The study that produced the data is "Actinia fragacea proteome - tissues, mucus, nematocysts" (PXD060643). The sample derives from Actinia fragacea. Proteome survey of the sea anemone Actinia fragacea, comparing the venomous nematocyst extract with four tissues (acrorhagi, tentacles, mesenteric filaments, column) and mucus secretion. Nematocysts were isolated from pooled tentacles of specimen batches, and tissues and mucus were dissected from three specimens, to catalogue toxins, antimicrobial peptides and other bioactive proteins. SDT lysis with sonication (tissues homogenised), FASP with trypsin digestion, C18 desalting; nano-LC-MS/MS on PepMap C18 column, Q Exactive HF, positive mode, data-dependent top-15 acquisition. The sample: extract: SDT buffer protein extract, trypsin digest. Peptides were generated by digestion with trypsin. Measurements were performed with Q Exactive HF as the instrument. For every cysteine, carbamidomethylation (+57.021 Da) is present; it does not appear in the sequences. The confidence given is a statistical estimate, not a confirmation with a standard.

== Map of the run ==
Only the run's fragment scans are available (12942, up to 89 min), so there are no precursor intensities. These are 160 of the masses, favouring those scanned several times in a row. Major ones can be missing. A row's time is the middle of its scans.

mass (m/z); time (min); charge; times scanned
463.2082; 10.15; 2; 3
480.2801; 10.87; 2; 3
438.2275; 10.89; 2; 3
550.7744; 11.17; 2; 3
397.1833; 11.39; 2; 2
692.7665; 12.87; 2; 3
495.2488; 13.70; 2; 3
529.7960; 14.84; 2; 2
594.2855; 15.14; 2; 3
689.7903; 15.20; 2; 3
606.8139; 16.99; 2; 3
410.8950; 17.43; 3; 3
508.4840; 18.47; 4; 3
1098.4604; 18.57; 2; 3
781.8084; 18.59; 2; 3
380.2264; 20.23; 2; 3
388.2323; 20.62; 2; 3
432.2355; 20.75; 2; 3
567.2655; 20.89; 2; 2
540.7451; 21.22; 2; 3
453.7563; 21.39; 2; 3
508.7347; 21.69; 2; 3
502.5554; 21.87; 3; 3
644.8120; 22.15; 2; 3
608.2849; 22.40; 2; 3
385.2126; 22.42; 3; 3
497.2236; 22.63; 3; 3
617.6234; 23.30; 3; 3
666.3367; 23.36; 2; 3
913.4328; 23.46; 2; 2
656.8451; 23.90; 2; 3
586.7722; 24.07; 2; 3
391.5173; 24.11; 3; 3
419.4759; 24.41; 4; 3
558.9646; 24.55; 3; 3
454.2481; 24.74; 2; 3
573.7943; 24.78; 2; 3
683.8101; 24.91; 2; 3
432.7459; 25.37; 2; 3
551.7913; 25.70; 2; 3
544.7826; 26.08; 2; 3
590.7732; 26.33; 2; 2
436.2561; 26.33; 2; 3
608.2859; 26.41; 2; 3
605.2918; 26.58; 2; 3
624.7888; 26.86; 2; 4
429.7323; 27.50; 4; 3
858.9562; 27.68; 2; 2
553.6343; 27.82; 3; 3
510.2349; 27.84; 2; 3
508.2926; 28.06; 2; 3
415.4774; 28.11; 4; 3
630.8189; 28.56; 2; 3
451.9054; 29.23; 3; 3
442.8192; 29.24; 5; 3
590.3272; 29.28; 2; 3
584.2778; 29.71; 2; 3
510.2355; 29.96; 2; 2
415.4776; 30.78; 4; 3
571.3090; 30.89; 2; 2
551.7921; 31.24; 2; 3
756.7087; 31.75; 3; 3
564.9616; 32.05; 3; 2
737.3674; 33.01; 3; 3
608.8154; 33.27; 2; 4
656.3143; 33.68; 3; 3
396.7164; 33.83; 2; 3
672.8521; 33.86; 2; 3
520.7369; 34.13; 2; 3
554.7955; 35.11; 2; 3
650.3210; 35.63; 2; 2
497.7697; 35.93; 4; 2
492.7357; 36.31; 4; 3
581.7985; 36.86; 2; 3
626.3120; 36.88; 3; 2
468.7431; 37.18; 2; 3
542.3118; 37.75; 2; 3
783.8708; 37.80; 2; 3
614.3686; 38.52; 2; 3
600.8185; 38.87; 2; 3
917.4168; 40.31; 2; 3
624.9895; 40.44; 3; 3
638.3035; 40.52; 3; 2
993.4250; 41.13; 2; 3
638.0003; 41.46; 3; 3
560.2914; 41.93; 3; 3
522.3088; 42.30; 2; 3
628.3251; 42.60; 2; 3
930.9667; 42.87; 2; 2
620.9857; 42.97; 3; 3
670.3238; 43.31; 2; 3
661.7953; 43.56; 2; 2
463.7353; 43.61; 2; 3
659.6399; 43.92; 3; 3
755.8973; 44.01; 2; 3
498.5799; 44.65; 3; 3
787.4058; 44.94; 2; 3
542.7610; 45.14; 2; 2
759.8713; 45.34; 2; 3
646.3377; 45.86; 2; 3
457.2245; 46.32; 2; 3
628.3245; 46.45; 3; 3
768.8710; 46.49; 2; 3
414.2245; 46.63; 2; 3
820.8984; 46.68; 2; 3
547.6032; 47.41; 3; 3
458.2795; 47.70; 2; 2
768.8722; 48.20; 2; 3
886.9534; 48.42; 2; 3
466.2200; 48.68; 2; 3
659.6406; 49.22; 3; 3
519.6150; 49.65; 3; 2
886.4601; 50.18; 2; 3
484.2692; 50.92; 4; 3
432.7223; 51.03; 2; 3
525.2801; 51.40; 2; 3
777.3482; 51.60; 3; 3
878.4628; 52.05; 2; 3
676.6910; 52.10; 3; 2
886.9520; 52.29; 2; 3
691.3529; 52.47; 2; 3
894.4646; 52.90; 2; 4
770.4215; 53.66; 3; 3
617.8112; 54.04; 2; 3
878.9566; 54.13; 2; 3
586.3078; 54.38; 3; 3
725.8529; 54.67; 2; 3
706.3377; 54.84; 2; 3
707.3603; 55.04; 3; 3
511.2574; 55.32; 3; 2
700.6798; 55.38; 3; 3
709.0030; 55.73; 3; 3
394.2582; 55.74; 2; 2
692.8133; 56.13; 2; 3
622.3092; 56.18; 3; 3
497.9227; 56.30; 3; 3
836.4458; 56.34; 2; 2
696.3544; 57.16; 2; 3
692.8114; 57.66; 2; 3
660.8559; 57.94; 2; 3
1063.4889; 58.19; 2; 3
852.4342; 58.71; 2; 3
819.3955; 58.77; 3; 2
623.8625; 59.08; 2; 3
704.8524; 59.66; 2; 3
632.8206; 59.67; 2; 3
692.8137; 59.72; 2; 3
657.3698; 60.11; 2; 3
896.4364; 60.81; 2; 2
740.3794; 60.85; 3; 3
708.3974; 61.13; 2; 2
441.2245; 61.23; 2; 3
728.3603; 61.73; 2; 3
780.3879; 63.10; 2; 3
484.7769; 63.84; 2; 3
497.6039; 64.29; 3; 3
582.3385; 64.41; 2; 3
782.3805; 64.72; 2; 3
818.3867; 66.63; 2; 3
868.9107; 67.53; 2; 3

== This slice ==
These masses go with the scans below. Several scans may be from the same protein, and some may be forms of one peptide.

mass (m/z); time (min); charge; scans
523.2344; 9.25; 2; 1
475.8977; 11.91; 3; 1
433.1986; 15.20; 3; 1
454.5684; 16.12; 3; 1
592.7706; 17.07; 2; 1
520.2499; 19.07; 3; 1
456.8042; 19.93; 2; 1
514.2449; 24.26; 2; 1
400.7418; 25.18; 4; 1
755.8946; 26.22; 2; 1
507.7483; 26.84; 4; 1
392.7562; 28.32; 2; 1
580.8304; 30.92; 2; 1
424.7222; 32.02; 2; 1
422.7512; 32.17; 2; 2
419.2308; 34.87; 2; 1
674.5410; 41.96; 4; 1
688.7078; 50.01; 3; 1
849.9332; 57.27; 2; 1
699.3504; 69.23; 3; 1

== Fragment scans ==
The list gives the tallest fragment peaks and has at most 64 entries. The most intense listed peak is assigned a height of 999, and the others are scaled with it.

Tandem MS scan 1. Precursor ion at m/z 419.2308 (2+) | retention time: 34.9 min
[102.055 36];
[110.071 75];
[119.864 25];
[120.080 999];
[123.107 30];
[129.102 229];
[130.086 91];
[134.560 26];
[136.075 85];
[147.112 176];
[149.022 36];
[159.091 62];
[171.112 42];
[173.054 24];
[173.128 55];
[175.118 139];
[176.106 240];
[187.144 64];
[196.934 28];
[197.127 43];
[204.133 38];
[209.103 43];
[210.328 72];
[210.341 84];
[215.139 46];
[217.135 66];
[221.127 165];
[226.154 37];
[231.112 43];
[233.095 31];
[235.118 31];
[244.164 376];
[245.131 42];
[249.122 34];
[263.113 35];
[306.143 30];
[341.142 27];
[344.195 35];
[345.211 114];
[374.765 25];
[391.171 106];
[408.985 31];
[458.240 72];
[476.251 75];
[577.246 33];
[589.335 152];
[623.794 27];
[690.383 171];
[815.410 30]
Assigned peaks: 147.11 y1; 244.16 y2; 345.21 y3; 476.25 y4; 589.34 y5; 690.38 y6; 249.12 b2; 129.10 y1-H2O; 130.09 y1-NH3; 226.15 y2-H2O; 458.24 y4-H2O; 231.11 b2-H2O; 344.20 b3-H2O; 221.13 a2; 187.14 internal TI-CO; 197.13 internal TI-H2O; 215.14 internal TI; 217.14 internal IM-CO; 233.10 internal MT; 245.13 internal IM; 120.08 immonium F
Top hit: FTIMTPK, very strong, 99%
Protein: Uncharacterized protein LOC116295620 isoform X1 (LOC116295620, A0A6P8I381, Actinia tenebrosa)

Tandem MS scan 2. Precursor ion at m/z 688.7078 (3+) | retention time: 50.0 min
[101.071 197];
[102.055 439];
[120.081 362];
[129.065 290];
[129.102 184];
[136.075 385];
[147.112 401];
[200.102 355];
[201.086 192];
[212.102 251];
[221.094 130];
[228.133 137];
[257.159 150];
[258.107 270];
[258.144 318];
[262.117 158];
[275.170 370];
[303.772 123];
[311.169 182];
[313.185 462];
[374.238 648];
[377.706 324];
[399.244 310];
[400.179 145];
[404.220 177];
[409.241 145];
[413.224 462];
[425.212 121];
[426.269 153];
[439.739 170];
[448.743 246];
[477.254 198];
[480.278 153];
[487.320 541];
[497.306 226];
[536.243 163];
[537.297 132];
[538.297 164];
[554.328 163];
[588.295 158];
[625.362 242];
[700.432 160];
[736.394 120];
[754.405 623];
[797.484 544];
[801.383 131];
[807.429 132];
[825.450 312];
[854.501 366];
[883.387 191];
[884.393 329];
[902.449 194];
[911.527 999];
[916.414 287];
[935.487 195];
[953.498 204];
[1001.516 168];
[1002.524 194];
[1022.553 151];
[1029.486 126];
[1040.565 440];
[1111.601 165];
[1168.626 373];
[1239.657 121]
Assigned peaks: 147.11 y1; 275.17 y2; 374.24 y3; 487.32 y4; 700.43 y6; 797.48 y7; 399.24 y7^2; 854.50 y8; 911.53 y9; 1040.57 y10; 1111.60 y11; 1168.63 y12; 1239.66 y13; 200.10 b2; 313.19 b3; 426.27 b4; 497.31 b5; 554.33 b6; 625.36 b7; 754.41 b8; 825.45 b9; 953.50 b11; 129.10 y1-H2O; 257.16 y2-H2O; 258.14 y2-NH3; 1022.55 y10-H2O; 409.24 b4-NH3; 480.28 b5-NH3; 537.30 b6-NH3; 736.39 b8-H2O; 807.43 b9-H2O; 935.49 b11-H2O; 101.07 a1; 129.07 internal AG; 201.09 internal AE; 212.10 internal PN; 228.13 internal VQ; 258.11 internal GAE; 311.17 internal PNV; 102.06 immonium E
Top hit: QALLAGAEAAGAEGGPNVIVQK, very strong, 99%
Protein: Rho GDP-dissociation inhibitor 3 (LOC116295375, A0A6P8HUR1, Actinia tenebrosa)

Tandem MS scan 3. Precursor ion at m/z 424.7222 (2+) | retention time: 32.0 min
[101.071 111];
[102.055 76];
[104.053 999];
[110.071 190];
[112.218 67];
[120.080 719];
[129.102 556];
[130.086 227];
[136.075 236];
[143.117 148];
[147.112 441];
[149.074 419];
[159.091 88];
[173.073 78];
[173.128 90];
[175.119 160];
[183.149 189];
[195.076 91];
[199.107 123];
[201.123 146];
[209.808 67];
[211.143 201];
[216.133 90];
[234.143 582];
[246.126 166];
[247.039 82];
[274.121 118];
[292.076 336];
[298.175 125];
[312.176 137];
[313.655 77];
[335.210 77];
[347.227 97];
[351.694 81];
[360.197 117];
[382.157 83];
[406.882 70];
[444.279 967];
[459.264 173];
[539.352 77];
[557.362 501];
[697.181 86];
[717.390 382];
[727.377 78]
Assigned peaks: 147.11 y1; 234.14 y2; 347.23 y3; 444.28 y4; 557.36 y5; 717.39 y6; 292.08 b2; 129.10 y1-H2O; 130.09 y1-NH3; 216.13 y2-H2O; 539.35 y5-H2O; 173.13 internal LS-CO; 183.15 internal LP-CO; 201.12 internal LS; 211.14 internal LP; 246.13 internal CL-CO; 274.12 internal CL; 298.18 internal PLS; 104.05 immonium M
Top hit: MCLPLSK, very strong, 99%
Protein: Protein FAM151A-like (LOC116290934, A0A6P8HDZ8, Actinia tenebrosa)

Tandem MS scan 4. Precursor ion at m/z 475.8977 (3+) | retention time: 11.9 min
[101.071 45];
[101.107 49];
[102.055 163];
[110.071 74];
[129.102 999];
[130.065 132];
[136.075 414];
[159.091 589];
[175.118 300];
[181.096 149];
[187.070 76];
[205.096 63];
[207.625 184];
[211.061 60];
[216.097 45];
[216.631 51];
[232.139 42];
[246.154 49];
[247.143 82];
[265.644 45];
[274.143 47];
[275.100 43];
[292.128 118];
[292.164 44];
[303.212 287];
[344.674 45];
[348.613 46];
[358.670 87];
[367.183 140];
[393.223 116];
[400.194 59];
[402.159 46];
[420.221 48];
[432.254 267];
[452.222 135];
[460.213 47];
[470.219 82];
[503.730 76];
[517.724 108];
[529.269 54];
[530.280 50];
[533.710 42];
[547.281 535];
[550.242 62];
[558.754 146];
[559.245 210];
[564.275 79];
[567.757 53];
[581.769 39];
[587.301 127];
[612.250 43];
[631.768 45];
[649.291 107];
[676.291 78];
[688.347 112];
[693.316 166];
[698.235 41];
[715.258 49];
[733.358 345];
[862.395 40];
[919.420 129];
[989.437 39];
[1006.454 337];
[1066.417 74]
Assigned peaks: 175.12 y1; 303.21 y2; 432.25 y3; 216.63 y3^2; 547.28 y4; 274.14 y4^2; 733.36 y5; 367.18 y5^2; 862.40 y6; 919.42 y7; 460.21 y7^2; 1006.45 y8; 503.73 y8^2; 567.76 y9^2; 649.29 y10^2; 292.16 b2; 420.22 b3; 564.28 b5; 693.32 b6; 207.63 y3-H2O^2; 529.27 y4-H2O; 358.67 y5-NH3^2; 558.75 y9-H2O^2; 559.25 y9-NH3^2; 676.29 b6-NH3; 101.11 a1; 470.22 precursor-NH3^3; 187.07 internal GE; 216.10 internal QS; 292.13 internal YQ; 402.16 internal QSGE; 101.07 immonium Q; 102.06 immonium E; 136.08 immonium Y; 159.09 immonium W
Top hit: KYQSGEWDEKR, very strong, 99%
Protein: Calcyphosin-like protein (LOC116299150, A0A6P8ICR7, Actinia tenebrosa)

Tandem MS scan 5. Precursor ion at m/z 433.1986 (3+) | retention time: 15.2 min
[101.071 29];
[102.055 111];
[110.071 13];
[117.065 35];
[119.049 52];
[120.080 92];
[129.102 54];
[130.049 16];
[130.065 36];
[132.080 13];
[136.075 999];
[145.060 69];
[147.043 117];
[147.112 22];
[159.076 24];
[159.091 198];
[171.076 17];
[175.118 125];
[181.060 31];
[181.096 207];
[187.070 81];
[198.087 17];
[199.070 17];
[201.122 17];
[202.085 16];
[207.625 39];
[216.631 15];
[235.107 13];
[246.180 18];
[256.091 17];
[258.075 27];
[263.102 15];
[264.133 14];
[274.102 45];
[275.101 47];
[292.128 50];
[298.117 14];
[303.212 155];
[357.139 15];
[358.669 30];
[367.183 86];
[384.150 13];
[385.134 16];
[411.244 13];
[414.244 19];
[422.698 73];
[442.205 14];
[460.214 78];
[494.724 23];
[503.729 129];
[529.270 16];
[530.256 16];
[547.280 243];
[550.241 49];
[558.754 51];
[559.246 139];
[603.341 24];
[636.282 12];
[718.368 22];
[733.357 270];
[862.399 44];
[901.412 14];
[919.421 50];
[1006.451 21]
Against scan 4, this peptide measures about 128.10 Da lighter. Shared peaks include scan 4's y4, y5, y5^2, y6, y7, y7^2, y8 and y8^2. Shifted by that mass: scan 4's b3 to 292.13 (b2 here).
Assigned peaks: 175.12 y1; 303.21 y2; 216.63 y3^2; 547.28 y4; 733.36 y5; 367.18 y5^2; 862.40 y6; 919.42 y7; 460.21 y7^2; 1006.45 y8; 503.73 y8^2; 292.13 b2; 414.24 y3-H2O; 207.63 y3-H2O^2; 529.27 y4-H2O; 530.26 y4-NH3; 358.67 y5-NH3^2; 422.70 y6-H2O^2; 901.41 y7-H2O; 494.72 y8-H2O^2; 558.75 y9-H2O^2; 559.25 y9-NH3^2; 275.10 b2-NH3; 264.13 a2; 117.07 internal SG-CO; 145.06 internal SG; 159.08 internal GE-CO; 187.07 internal GE; 256.09 internal SGE-H2O; 274.10 internal SGE; 101.07 immonium Q; 102.06 immonium E; 136.08 immonium Y; 159.09 immonium W
Top hit: YQSGEWDEKR, very strong, 99%
Protein: Calcyphosin-like protein (LOC116299150, A0A6P8ICR7, Actinia tenebrosa)

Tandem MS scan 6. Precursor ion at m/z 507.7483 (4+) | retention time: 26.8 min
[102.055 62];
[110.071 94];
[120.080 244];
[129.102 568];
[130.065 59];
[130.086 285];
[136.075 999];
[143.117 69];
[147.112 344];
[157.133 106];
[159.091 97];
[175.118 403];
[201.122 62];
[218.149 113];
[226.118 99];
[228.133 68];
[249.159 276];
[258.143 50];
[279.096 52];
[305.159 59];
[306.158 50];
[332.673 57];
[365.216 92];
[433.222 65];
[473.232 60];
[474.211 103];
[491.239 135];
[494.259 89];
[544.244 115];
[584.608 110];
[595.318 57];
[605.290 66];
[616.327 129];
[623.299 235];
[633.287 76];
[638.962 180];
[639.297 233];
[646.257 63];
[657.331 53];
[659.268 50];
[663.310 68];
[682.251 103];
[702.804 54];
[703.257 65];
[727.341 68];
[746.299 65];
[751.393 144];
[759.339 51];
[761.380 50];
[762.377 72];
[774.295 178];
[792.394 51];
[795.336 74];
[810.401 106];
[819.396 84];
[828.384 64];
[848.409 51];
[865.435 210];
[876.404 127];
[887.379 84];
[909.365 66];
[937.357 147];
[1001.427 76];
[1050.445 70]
Assigned peaks: none made
Top hit: not identified

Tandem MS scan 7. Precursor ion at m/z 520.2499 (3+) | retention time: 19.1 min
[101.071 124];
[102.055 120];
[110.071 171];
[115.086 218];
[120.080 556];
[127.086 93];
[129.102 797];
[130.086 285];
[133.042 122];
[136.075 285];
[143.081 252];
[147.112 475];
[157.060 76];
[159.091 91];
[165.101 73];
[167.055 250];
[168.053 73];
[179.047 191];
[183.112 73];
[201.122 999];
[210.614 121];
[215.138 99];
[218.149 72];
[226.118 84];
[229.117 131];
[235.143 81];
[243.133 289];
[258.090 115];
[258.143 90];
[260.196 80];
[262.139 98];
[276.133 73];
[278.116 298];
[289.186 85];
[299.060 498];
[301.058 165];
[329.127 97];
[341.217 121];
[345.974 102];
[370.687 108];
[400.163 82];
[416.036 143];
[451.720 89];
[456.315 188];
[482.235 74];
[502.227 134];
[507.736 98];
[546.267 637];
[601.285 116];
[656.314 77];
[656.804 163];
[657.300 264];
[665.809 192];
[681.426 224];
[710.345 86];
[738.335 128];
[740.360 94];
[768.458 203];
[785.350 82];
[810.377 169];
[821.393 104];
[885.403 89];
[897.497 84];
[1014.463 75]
Assigned peaks: 147.11 y1; 218.15 y2; 289.19 y3; 546.27 y5; 821.39 y7; 665.81 y11^2; 229.12 b2; 601.29 b5; 738.34 b6; 885.40 b7; 129.10 y1-H2O; 130.09 y1-NH3; 657.30 y6-NH3; 656.80 y11-H2O^2; 201.12 a2; 710.35 a6; 329.13 internal PCA; 400.16 internal DHF; 101.07 immonium Q; 102.06 immonium E; 110.07 immonium H; 120.08 immonium F; 133.04 immonium C(cam)
Top hit: DLEKDHFQPCAAK, very strong, 99%
Protein: Uncharacterized protein LOC116296666 (LOC116296666, A0A6P8I6D5, Actinia tenebrosa)

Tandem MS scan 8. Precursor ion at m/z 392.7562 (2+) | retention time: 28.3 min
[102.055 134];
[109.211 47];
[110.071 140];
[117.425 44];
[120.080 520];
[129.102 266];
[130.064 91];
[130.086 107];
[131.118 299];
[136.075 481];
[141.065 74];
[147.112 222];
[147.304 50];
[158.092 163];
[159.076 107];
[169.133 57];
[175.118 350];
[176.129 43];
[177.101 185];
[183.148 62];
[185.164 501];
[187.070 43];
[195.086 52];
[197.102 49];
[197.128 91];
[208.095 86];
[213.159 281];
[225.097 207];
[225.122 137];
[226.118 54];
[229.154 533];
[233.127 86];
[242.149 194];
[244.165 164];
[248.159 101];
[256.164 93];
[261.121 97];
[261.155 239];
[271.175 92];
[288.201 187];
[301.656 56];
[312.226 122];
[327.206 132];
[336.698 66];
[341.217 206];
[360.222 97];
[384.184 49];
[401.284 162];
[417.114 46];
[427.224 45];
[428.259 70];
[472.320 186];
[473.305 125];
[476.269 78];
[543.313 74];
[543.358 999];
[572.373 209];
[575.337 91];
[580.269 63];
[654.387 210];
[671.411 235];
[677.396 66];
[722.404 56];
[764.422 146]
Assigned peaks: 175.12 y1; 288.20 y2; 401.28 y3; 472.32 y4; 543.36 y5; 671.41 y6; 242.15 b2; 158.09 y1-NH3; 271.18 y2-NH3; 654.39 y6-NH3; 225.12 b2-NH3; 256.16 internal AAL
Top hit: LQAALLR, very strong, 99%
Protein: Calcyphosin-like protein (LOC116299150, A0A6P8ICR7, Actinia tenebrosa)

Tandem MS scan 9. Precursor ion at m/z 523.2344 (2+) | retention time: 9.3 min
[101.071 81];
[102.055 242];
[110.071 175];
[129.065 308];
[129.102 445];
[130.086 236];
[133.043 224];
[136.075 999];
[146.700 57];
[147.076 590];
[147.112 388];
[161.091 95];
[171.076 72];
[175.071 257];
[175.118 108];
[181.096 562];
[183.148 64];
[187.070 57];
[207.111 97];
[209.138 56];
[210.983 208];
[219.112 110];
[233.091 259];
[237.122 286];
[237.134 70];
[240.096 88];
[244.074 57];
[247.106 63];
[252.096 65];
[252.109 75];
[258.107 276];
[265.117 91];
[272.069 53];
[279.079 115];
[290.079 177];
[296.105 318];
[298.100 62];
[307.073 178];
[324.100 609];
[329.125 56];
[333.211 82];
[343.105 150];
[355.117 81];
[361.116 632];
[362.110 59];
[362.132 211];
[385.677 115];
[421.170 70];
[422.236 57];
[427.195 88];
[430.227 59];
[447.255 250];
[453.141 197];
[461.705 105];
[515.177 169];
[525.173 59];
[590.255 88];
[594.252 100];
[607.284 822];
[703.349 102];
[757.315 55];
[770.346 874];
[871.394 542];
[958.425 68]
Assigned peaks: 147.11 y1; 333.21 y3; 447.26 y4; 607.28 y5; 770.35 y6; 385.68 y6^2; 871.39 y7; 958.43 y8; 175.07 b2; 129.10 y1-H2O; 130.09 y1-NH3; 430.23 y4-NH3; 590.26 y5-NH3; 427.20 y7-H2O^2; 258.11 b3-H2O; 421.17 b4-H2O; 147.08 a2; 237.12 internal TY-CO; 247.11 internal TY-H2O; 265.12 internal TY; 296.11 internal YC-CO; 324.10 internal YC; 362.11 internal CNS; 525.17 internal YCNS; 133.04 immonium C(cam); 136.08 immonium Y
Top hit: SSTYCNSVK, very strong, 99%
Protein: U-actitoxin-Avd11a-like (LOC116294107, A0A6P8HXU6, Actinia tenebrosa)

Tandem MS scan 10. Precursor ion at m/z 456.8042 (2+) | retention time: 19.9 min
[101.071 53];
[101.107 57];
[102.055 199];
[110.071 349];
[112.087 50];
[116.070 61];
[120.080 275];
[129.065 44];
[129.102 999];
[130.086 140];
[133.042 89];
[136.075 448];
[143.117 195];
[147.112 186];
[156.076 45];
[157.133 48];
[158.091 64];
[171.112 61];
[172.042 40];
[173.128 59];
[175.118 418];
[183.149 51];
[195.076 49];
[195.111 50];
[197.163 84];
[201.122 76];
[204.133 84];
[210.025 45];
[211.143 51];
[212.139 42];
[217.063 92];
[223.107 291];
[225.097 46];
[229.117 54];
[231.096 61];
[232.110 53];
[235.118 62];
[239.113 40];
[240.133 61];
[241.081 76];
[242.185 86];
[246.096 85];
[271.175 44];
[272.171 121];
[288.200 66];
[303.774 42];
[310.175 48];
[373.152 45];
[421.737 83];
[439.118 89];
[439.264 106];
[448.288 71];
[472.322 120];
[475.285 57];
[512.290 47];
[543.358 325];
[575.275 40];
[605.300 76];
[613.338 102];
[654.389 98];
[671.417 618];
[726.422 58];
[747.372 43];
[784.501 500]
Against scan 8, this peptide measures about 128.10 Da heavier. Shared peaks include scan 8's y1, y2, y4, y5 and y6.
Assigned peaks: 175.12 y1; 288.20 y2; 472.32 y4; 543.36 y5; 671.42 y6; 784.50 y7; 242.19 b2; 158.09 y1-NH3; 271.18 y2-NH3; 654.39 y6-NH3; 212.14 b4-H2O^2; 101.11 a1; 448.29 precursor-NH3^2; 101.07 immonium Q; 112.09 immonium R-NH3
Top hit: KLQAALLR, very strong, 99%
Protein: Calcyphosin-like protein (LOC116299150, A0A6P8ICR7, Actinia tenebrosa)

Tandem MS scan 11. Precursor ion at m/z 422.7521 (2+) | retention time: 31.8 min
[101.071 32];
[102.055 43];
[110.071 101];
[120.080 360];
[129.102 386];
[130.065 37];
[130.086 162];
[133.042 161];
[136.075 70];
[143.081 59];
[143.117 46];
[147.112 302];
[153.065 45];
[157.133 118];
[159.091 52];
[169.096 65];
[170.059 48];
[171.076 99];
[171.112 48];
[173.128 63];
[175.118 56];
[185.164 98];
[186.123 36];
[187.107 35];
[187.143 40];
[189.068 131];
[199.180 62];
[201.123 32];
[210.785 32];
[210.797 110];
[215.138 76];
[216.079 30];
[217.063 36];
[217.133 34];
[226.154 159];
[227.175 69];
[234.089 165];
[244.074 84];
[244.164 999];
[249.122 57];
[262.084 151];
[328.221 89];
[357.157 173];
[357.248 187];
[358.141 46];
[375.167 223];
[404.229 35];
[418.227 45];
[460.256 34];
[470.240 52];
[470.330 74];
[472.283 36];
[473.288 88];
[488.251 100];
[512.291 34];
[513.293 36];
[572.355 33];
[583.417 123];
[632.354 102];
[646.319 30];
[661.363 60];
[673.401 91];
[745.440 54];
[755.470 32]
Assigned peaks: 147.11 y1; 244.16 y2; 357.25 y3; 470.33 y4; 583.42 y5; 262.08 b2; 375.17 b3; 488.25 b4; 129.10 y1-H2O; 130.09 y1-NH3; 226.15 y2-H2O; 244.07 b2-H2O; 357.16 b3-H2O; 358.14 b3-NH3; 470.24 b4-H2O; 234.09 a2; 460.26 a4; 199.18 internal IL-CO; 227.18 internal IL
Top hit: M[+15.9949]NILIPK, very strong, 99%
Protein: Adenylyl cyclase-associated protein (LOC116292297, A0A6P8HGA7, Actinia tenebrosa)

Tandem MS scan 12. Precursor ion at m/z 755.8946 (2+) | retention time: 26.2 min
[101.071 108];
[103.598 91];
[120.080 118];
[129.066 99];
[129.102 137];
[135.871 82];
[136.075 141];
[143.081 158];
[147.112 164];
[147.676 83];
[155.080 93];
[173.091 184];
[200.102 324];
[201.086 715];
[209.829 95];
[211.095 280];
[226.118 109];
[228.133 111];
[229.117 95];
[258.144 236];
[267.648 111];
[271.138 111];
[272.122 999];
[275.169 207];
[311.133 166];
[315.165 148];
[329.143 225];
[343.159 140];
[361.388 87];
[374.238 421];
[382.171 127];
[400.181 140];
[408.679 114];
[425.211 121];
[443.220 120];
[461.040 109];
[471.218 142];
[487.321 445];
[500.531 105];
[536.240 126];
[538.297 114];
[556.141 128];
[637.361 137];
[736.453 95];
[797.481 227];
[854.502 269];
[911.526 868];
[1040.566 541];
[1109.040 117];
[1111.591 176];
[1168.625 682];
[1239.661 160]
Compared with scan 2, this peptide measures about 553.33 Da lighter. The peaks in common include that scan's y3, y4, y7, y8, y9, y10, y12 and y13. Moved by the same mass: scan 2's b9 to 272.12 (b3 here), b11 to 400.18 (b5 here).
Assigned peaks: 147.11 y1; 275.17 y2; 374.24 y3; 487.32 y4; 797.48 y7; 854.50 y8; 911.53 y9; 1040.57 y10; 1168.63 y12; 1239.66 y13; 201.09 b2; 272.12 b3; 343.16 b4; 400.18 b5; 471.22 b6; 129.10 y1-H2O; 258.14 y2-NH3; 382.17 b5-H2O; 173.09 a2; 315.17 a4; 443.22 a6; 129.07 internal AG; 143.08 internal AA; 155.08 internal GP; 200.10 internal AAG; 228.13 internal VQ; 271.14 internal AAGA; 329.14 internal EAAG; 101.07 immonium Q
Top hit: AEAAGAEGGPNVIVQK, very strong, 99%
Protein: Rho GDP-dissociation inhibitor 3 (LOC116295375, A0A6P8HUR1, Actinia tenebrosa)

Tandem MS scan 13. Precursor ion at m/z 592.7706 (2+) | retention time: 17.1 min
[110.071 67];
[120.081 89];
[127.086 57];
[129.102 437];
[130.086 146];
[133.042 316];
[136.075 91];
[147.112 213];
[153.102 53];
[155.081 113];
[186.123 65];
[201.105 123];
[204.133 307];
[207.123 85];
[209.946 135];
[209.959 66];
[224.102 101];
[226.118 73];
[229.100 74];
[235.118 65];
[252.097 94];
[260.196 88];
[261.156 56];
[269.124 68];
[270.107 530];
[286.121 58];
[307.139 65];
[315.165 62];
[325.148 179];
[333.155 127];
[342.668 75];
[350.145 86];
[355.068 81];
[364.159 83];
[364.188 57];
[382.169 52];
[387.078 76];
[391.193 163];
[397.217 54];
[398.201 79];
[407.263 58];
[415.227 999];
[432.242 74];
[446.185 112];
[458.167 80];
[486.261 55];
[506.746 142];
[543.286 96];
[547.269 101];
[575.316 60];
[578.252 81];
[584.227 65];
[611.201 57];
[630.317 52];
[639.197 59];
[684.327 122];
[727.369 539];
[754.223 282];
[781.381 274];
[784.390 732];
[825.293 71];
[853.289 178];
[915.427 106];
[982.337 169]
Assigned peaks: 147.11 y1; 261.16 y2; 415.23 y4; 486.26 y5; 543.29 y6; 630.32 y7; 727.37 y8; 364.19 y8^2; 784.39 y9; 915.43 y10; 506.75 y11^2; 270.11 b3; 458.17 b5; 129.10 y1-H2O; 130.09 y1-NH3; 397.22 y4-H2O; 398.20 y4-NH3; 252.10 b3-H2O; 127.09 internal GP-CO; 155.08 internal GP; 201.11 internal PM-CO; 226.12 internal GAP; 229.10 internal PM; 269.12 internal PGN; 286.12 internal GPM
Top hit: DGPMGPSGAPGNK, very strong, 99%
Protein: Collagen alpha-1(IX) chain-like (LOC116296641, A0A6P8I6A9, Actinia tenebrosa)

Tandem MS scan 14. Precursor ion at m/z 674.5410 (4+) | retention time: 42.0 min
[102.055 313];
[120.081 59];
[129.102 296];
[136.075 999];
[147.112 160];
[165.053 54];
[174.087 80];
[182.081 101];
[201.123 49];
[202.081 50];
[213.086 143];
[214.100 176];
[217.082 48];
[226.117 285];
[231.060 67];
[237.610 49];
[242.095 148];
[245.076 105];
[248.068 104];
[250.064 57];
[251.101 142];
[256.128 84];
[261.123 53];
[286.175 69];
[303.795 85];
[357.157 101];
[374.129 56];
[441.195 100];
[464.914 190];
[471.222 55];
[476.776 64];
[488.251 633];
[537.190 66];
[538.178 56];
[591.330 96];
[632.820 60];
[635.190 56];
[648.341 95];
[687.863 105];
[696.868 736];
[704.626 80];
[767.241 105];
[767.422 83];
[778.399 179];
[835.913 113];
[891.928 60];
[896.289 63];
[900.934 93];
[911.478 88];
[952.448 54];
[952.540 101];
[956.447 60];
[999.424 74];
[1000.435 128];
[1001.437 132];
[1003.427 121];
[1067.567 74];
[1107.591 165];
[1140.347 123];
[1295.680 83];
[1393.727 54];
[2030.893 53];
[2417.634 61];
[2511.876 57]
Assigned peaks: 147.11 y1; 767.42 y6; 952.54 y8; 476.78 y8^2; 1067.57 y9; 1295.68 y11; 648.34 y11^2; 696.87 y12^2; 464.91 y12^3; 778.40 y13^2; 835.91 y14^2; 202.08 b2; 374.13 b4; 537.19 b5; 767.24 b7; 896.29 b8; 1140.35 b10; 129.10 y1-H2O; 687.86 y12-H2O^2; 891.93 y15-NH3^2; 956.45 y16-NH3^2; 635.19 b6-NH3; 174.09 a2; 213.09 internal PD; 217.08 internal ES; 231.06 internal DD; 245.08 internal DE; 251.10 internal SY; 261.12 internal YP; 441.20 internal PDLD; 102.06 immonium E; 136.08 immonium Y
Top hit: NSGDYDDEEDYPDLDGKLESYKK, very strong, 99%
Protein: Allograft inflammatory factor 1-like isoform X1 (LOC116296482, A0A6P8I5U8, Actinia tenebrosa)

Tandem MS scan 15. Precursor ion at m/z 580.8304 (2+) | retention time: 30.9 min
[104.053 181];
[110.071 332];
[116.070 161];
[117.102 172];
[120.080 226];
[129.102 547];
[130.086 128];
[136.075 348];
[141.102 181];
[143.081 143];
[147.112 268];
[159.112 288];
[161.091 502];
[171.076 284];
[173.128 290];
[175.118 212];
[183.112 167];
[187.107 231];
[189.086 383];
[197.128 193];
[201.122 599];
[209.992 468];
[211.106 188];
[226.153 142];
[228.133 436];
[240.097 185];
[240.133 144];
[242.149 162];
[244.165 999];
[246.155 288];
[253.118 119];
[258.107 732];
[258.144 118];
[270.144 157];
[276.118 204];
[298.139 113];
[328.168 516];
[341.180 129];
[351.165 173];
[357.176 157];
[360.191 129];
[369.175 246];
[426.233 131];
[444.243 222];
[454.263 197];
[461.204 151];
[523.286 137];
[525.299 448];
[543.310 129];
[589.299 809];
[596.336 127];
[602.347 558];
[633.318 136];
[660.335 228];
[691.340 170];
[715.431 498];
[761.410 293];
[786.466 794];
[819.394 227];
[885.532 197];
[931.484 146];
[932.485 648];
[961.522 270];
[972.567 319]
Assigned peaks: 147.11 y1; 244.17 y2; 602.35 y6; 715.43 y7; 786.47 y8; 885.53 y9; 972.57 y10; 189.09 b2; 276.12 b3; 129.10 y1-H2O; 130.09 y1-NH3; 226.15 y2-H2O; 171.08 b2-H2O; 258.11 b3-H2O; 357.18 b4-H2O; 161.09 a2; 240.13 internal SVA-H2O; 258.14 internal SVA
Top hit: TSSVALTSAVPK, very strong, 99%
Protein: Xaa-Pro aminopeptidase 1-like (LOC116292260, A0A6P8HRT1, Actinia tenebrosa)

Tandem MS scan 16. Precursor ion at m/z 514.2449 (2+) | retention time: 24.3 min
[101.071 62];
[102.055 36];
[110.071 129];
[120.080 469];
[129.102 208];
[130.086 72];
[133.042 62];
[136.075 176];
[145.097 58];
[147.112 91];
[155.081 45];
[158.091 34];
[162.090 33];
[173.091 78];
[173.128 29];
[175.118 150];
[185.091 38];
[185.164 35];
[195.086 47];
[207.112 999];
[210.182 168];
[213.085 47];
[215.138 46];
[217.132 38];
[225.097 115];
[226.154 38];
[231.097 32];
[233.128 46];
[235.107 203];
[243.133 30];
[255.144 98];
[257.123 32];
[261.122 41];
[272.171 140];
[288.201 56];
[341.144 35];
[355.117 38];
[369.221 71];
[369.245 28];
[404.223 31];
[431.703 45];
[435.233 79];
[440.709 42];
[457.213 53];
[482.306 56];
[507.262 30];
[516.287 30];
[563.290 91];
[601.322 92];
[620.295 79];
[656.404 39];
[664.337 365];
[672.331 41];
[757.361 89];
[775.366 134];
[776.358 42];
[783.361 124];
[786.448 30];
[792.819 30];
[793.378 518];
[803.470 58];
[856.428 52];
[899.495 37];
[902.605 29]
Assigned peaks: 175.12 y1; 272.17 y2; 435.23 y3; 563.29 y4; 664.34 y5; 793.38 y6; 235.11 b2; 158.09 y1-NH3; 255.14 y2-NH3; 775.37 y6-H2O; 776.36 y6-NH3; 207.11 a2; 213.09 internal ET-H2O; 231.10 internal ET; 233.13 internal YP-CO; 261.12 internal YP; 101.07 immonium Q; 102.06 immonium E; 120.08 immonium F; 136.08 immonium Y
Top hit: SFETQYPR, very strong, 99%
Protein: Tropomodulin-1-like (LOC116299878, A0A6P8IEN3, Actinia tenebrosa)

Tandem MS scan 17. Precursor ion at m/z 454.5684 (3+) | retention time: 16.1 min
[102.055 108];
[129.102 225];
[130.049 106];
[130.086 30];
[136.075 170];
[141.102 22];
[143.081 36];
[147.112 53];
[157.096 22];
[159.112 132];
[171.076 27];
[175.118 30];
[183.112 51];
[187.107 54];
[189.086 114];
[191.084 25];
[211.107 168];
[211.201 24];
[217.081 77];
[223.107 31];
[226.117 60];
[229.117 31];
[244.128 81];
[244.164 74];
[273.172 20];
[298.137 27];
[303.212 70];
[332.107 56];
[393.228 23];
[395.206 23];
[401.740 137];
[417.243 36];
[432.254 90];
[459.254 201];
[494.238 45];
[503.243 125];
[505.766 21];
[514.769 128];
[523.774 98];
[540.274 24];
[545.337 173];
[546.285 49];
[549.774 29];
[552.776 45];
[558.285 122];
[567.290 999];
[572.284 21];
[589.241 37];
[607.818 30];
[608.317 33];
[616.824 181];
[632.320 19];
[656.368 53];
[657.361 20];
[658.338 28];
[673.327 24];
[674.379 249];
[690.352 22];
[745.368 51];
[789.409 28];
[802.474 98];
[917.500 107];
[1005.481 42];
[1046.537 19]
Assigned peaks: 147.11 y1; 303.21 y2; 432.25 y3; 545.34 y4; 273.17 y4^2; 674.38 y5; 802.47 y6; 401.74 y6^2; 917.50 y7; 459.25 y7^2; 1046.54 y8; 523.77 y8^2; 567.29 y9^2; 616.82 y10^2; 130.05 b1; 229.12 b2; 129.10 y1-H2O; 130.09 y1-NH3; 656.37 y5-H2O; 393.23 y6-NH3^2; 514.77 y8-H2O^2; 558.29 y9-H2O^2; 607.82 y10-H2O^2; 608.32 y10-NH3^2; 211.11 b2-H2O; 298.14 b3-H2O; 102.06 a1; 159.11 internal VS-CO; 187.11 internal VS; 189.09 internal SE-CO; 217.08 internal SE; 244.13 internal DK; 332.11 internal SED
Top hit: [+42.0106]-SVSEDKELERK, very strong, 99%
Protein: Calcyphosin-like protein (LOC116299150, A0A6P8ICR7, Actinia tenebrosa)

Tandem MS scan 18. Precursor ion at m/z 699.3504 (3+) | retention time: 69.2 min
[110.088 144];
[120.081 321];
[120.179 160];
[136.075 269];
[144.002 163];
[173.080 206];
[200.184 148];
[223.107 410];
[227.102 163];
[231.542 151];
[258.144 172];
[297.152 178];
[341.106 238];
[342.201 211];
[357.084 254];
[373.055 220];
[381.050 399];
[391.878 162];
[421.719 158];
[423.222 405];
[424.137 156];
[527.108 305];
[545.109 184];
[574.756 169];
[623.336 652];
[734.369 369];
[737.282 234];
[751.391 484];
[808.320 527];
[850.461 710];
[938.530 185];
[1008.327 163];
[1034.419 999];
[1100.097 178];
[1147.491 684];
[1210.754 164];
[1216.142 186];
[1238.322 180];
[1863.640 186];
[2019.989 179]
Assigned peaks: 423.22 y3; 623.34 y5; 751.39 y6; 850.46 y7; 737.28 b6; 808.32 b7; 1034.42 b9; 1147.49 b10; 258.14 y2-H2O; 734.37 y6-NH3; 223.11 a2; 227.10 internal PE; 342.20 internal EIV; 120.08 immonium F; 136.08 immonium Y
Top hit: SYFSHDAPEIVVQSLFEK, strong, 90%
Protein: Calcium-binding protein LPS1-alpha-like (LOC116299632, A0A6P8IDD9, Actinia tenebrosa)

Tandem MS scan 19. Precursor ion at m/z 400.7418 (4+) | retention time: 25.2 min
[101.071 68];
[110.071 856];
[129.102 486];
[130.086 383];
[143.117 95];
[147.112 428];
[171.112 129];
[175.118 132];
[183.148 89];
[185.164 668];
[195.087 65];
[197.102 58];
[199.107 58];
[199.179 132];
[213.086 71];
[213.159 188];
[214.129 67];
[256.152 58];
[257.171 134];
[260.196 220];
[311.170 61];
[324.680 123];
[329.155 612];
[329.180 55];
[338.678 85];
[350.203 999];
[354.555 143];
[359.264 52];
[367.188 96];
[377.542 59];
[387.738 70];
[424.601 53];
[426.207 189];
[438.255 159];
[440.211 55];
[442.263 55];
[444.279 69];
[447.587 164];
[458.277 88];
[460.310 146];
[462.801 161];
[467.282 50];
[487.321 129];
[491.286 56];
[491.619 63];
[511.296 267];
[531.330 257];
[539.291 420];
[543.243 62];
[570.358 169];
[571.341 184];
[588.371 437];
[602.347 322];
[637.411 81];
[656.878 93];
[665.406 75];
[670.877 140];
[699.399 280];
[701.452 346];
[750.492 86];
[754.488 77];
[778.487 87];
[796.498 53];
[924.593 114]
Assigned peaks: 147.11 y1; 260.20 y2; 754.49 y6; 924.59 y8; 462.80 y8^2; 531.33 y9^2; 354.56 y9^3; 424.60 y11^3; 214.13 b2; 329.16 b3; 426.21 b4; 539.29 b5; 338.68 b6^2; 367.19 b7^2; 377.54 b10^3; 670.88 b12^2; 447.59 b12^3; 129.10 y1-H2O; 130.09 y1-NH3; 197.10 b2-NH3; 511.30 a5; 101.07 immonium Q; 110.07 immonium H
Top hit: GRDPLHGIQRPLLK, very strong, 99%
Protein: Uncharacterized protein LOC116296656 (LOC116296656, A0A6P8I6C6, Actinia tenebrosa)

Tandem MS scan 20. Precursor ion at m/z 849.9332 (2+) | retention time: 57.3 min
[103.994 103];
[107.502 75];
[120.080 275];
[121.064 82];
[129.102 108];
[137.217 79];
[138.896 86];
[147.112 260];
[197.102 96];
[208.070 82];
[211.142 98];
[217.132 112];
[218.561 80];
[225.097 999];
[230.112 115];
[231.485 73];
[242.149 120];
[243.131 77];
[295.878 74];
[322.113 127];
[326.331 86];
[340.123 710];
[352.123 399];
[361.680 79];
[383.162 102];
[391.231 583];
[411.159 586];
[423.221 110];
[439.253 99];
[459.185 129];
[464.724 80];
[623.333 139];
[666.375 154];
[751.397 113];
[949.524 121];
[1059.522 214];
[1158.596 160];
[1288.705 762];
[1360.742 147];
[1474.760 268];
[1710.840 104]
Against scan 18, this peptide measures about 397.18 Da lighter. Shared peaks include that scan's y3, y5 and y6.
Assigned peaks: 147.11 y1; 423.22 y3; 623.33 y5; 751.40 y6; 949.52 y8; 1288.71 y11; 1474.76 y13; 225.10 b2; 340.12 b3; 411.16 b4; 129.10 y1-H2O; 322.11 b3-H2O; 197.10 a2; 383.16 a4; 243.13 internal EI; 439.25 internal PEIV; 666.38 internal PEIVVQ; 120.08 immonium F
Top hit: SHDAPEIVVQSLFEK, strong, 90%
Protein: Calcium-binding protein LPS1-alpha-like (LOC116299632, A0A6P8IDD9, Actinia tenebrosa)

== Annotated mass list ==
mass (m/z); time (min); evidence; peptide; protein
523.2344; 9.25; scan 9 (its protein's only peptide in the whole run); SSTYCNSVK; U-actitoxin-Avd11a-like (A0A6P8HXU6) (rests on one peptide)
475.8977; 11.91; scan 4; KYQSGEWDEKR; Calcyphosin-like protein (A0A6P8ICR7)
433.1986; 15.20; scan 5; YQSGEWDEKR; Calcyphosin-like protein (A0A6P8ICR7)
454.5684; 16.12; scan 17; [+42.0106]-SVSEDKELERK; Calcyphosin-like protein (A0A6P8ICR7)
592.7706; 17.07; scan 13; DGPMGPSGAPGNK; Collagen alpha-1(IX) chain-like (A0A6P8I6A9)
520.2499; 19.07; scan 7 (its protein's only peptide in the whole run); DLEKDHFQPCAAK; Uncharacterized protein LOC116296666 (A0A6P8I6D5) (rests on one peptide)
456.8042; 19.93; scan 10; KLQAALLR; Calcyphosin-like protein (A0A6P8ICR7)
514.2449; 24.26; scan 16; SFETQYPR; Tropomodulin-1-like (A0A6P8IEN3)
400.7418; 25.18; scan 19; GRDPLHGIQRPLLK; Uncharacterized protein LOC116296656 (A0A6P8I6C6)
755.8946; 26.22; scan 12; AEAAGAEGGPNVIVQK; Rho GDP-dissociation inhibitor 3 (A0A6P8HUR1)
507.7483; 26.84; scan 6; not assigned; -
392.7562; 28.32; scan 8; LQAALLR; Calcyphosin-like protein (A0A6P8ICR7)
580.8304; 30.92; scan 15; TSSVALTSAVPK; Xaa-Pro aminopeptidase 1-like (A0A6P8HRT1)
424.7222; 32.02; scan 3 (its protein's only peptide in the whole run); MCLPLSK; Protein FAM151A-like (A0A6P8HDZ8) (rests on one peptide)
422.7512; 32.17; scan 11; M[+15.9949]NILIPK; Adenylyl cyclase-associated protein (A0A6P8HGA7)
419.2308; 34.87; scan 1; FTIMTPK; Uncharacterized protein LOC116295620 isoform X1 (A0A6P8I381)
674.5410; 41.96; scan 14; NSGDYDDEEDYPDLDGKLESYKK; Allograft inflammatory factor 1-like isoform X1 (A0A6P8I5U8)
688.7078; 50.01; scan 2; QALLAGAEAAGAEGGPNVIVQK; Rho GDP-dissociation inhibitor 3 (A0A6P8HUR1)
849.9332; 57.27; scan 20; SHDAPEIVVQSLFEK; Calcium-binding protein LPS1-alpha-like (A0A6P8IDD9)
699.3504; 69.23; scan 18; SYFSHDAPEIVVQSLFEK; Calcium-binding protein LPS1-alpha-like (A0A6P8IDD9)

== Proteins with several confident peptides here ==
- Scans 2 and 12: 2 peptides of Rho GDP-dissociation inhibitor 3 (LOC116295375, A0A6P8HUR1, Actinia tenebrosa). These scans cover residues 49-70 of its 198 residues.
- Scans 4, 5, 8, 10 and 17: 5 peptides of Calcyphosin-like protein (LOC116299150, A0A6P8ICR7, Actinia tenebrosa). These scans cover residues 2-12, 26-33 and 145-155 of its 206 residues.
- Scans 18 and 20: 2 peptides of Calcium-binding protein LPS1-alpha-like (LOC116299632, A0A6P8IDD9, Actinia tenebrosa). These scans cover residues 6-23 of its 453 residues.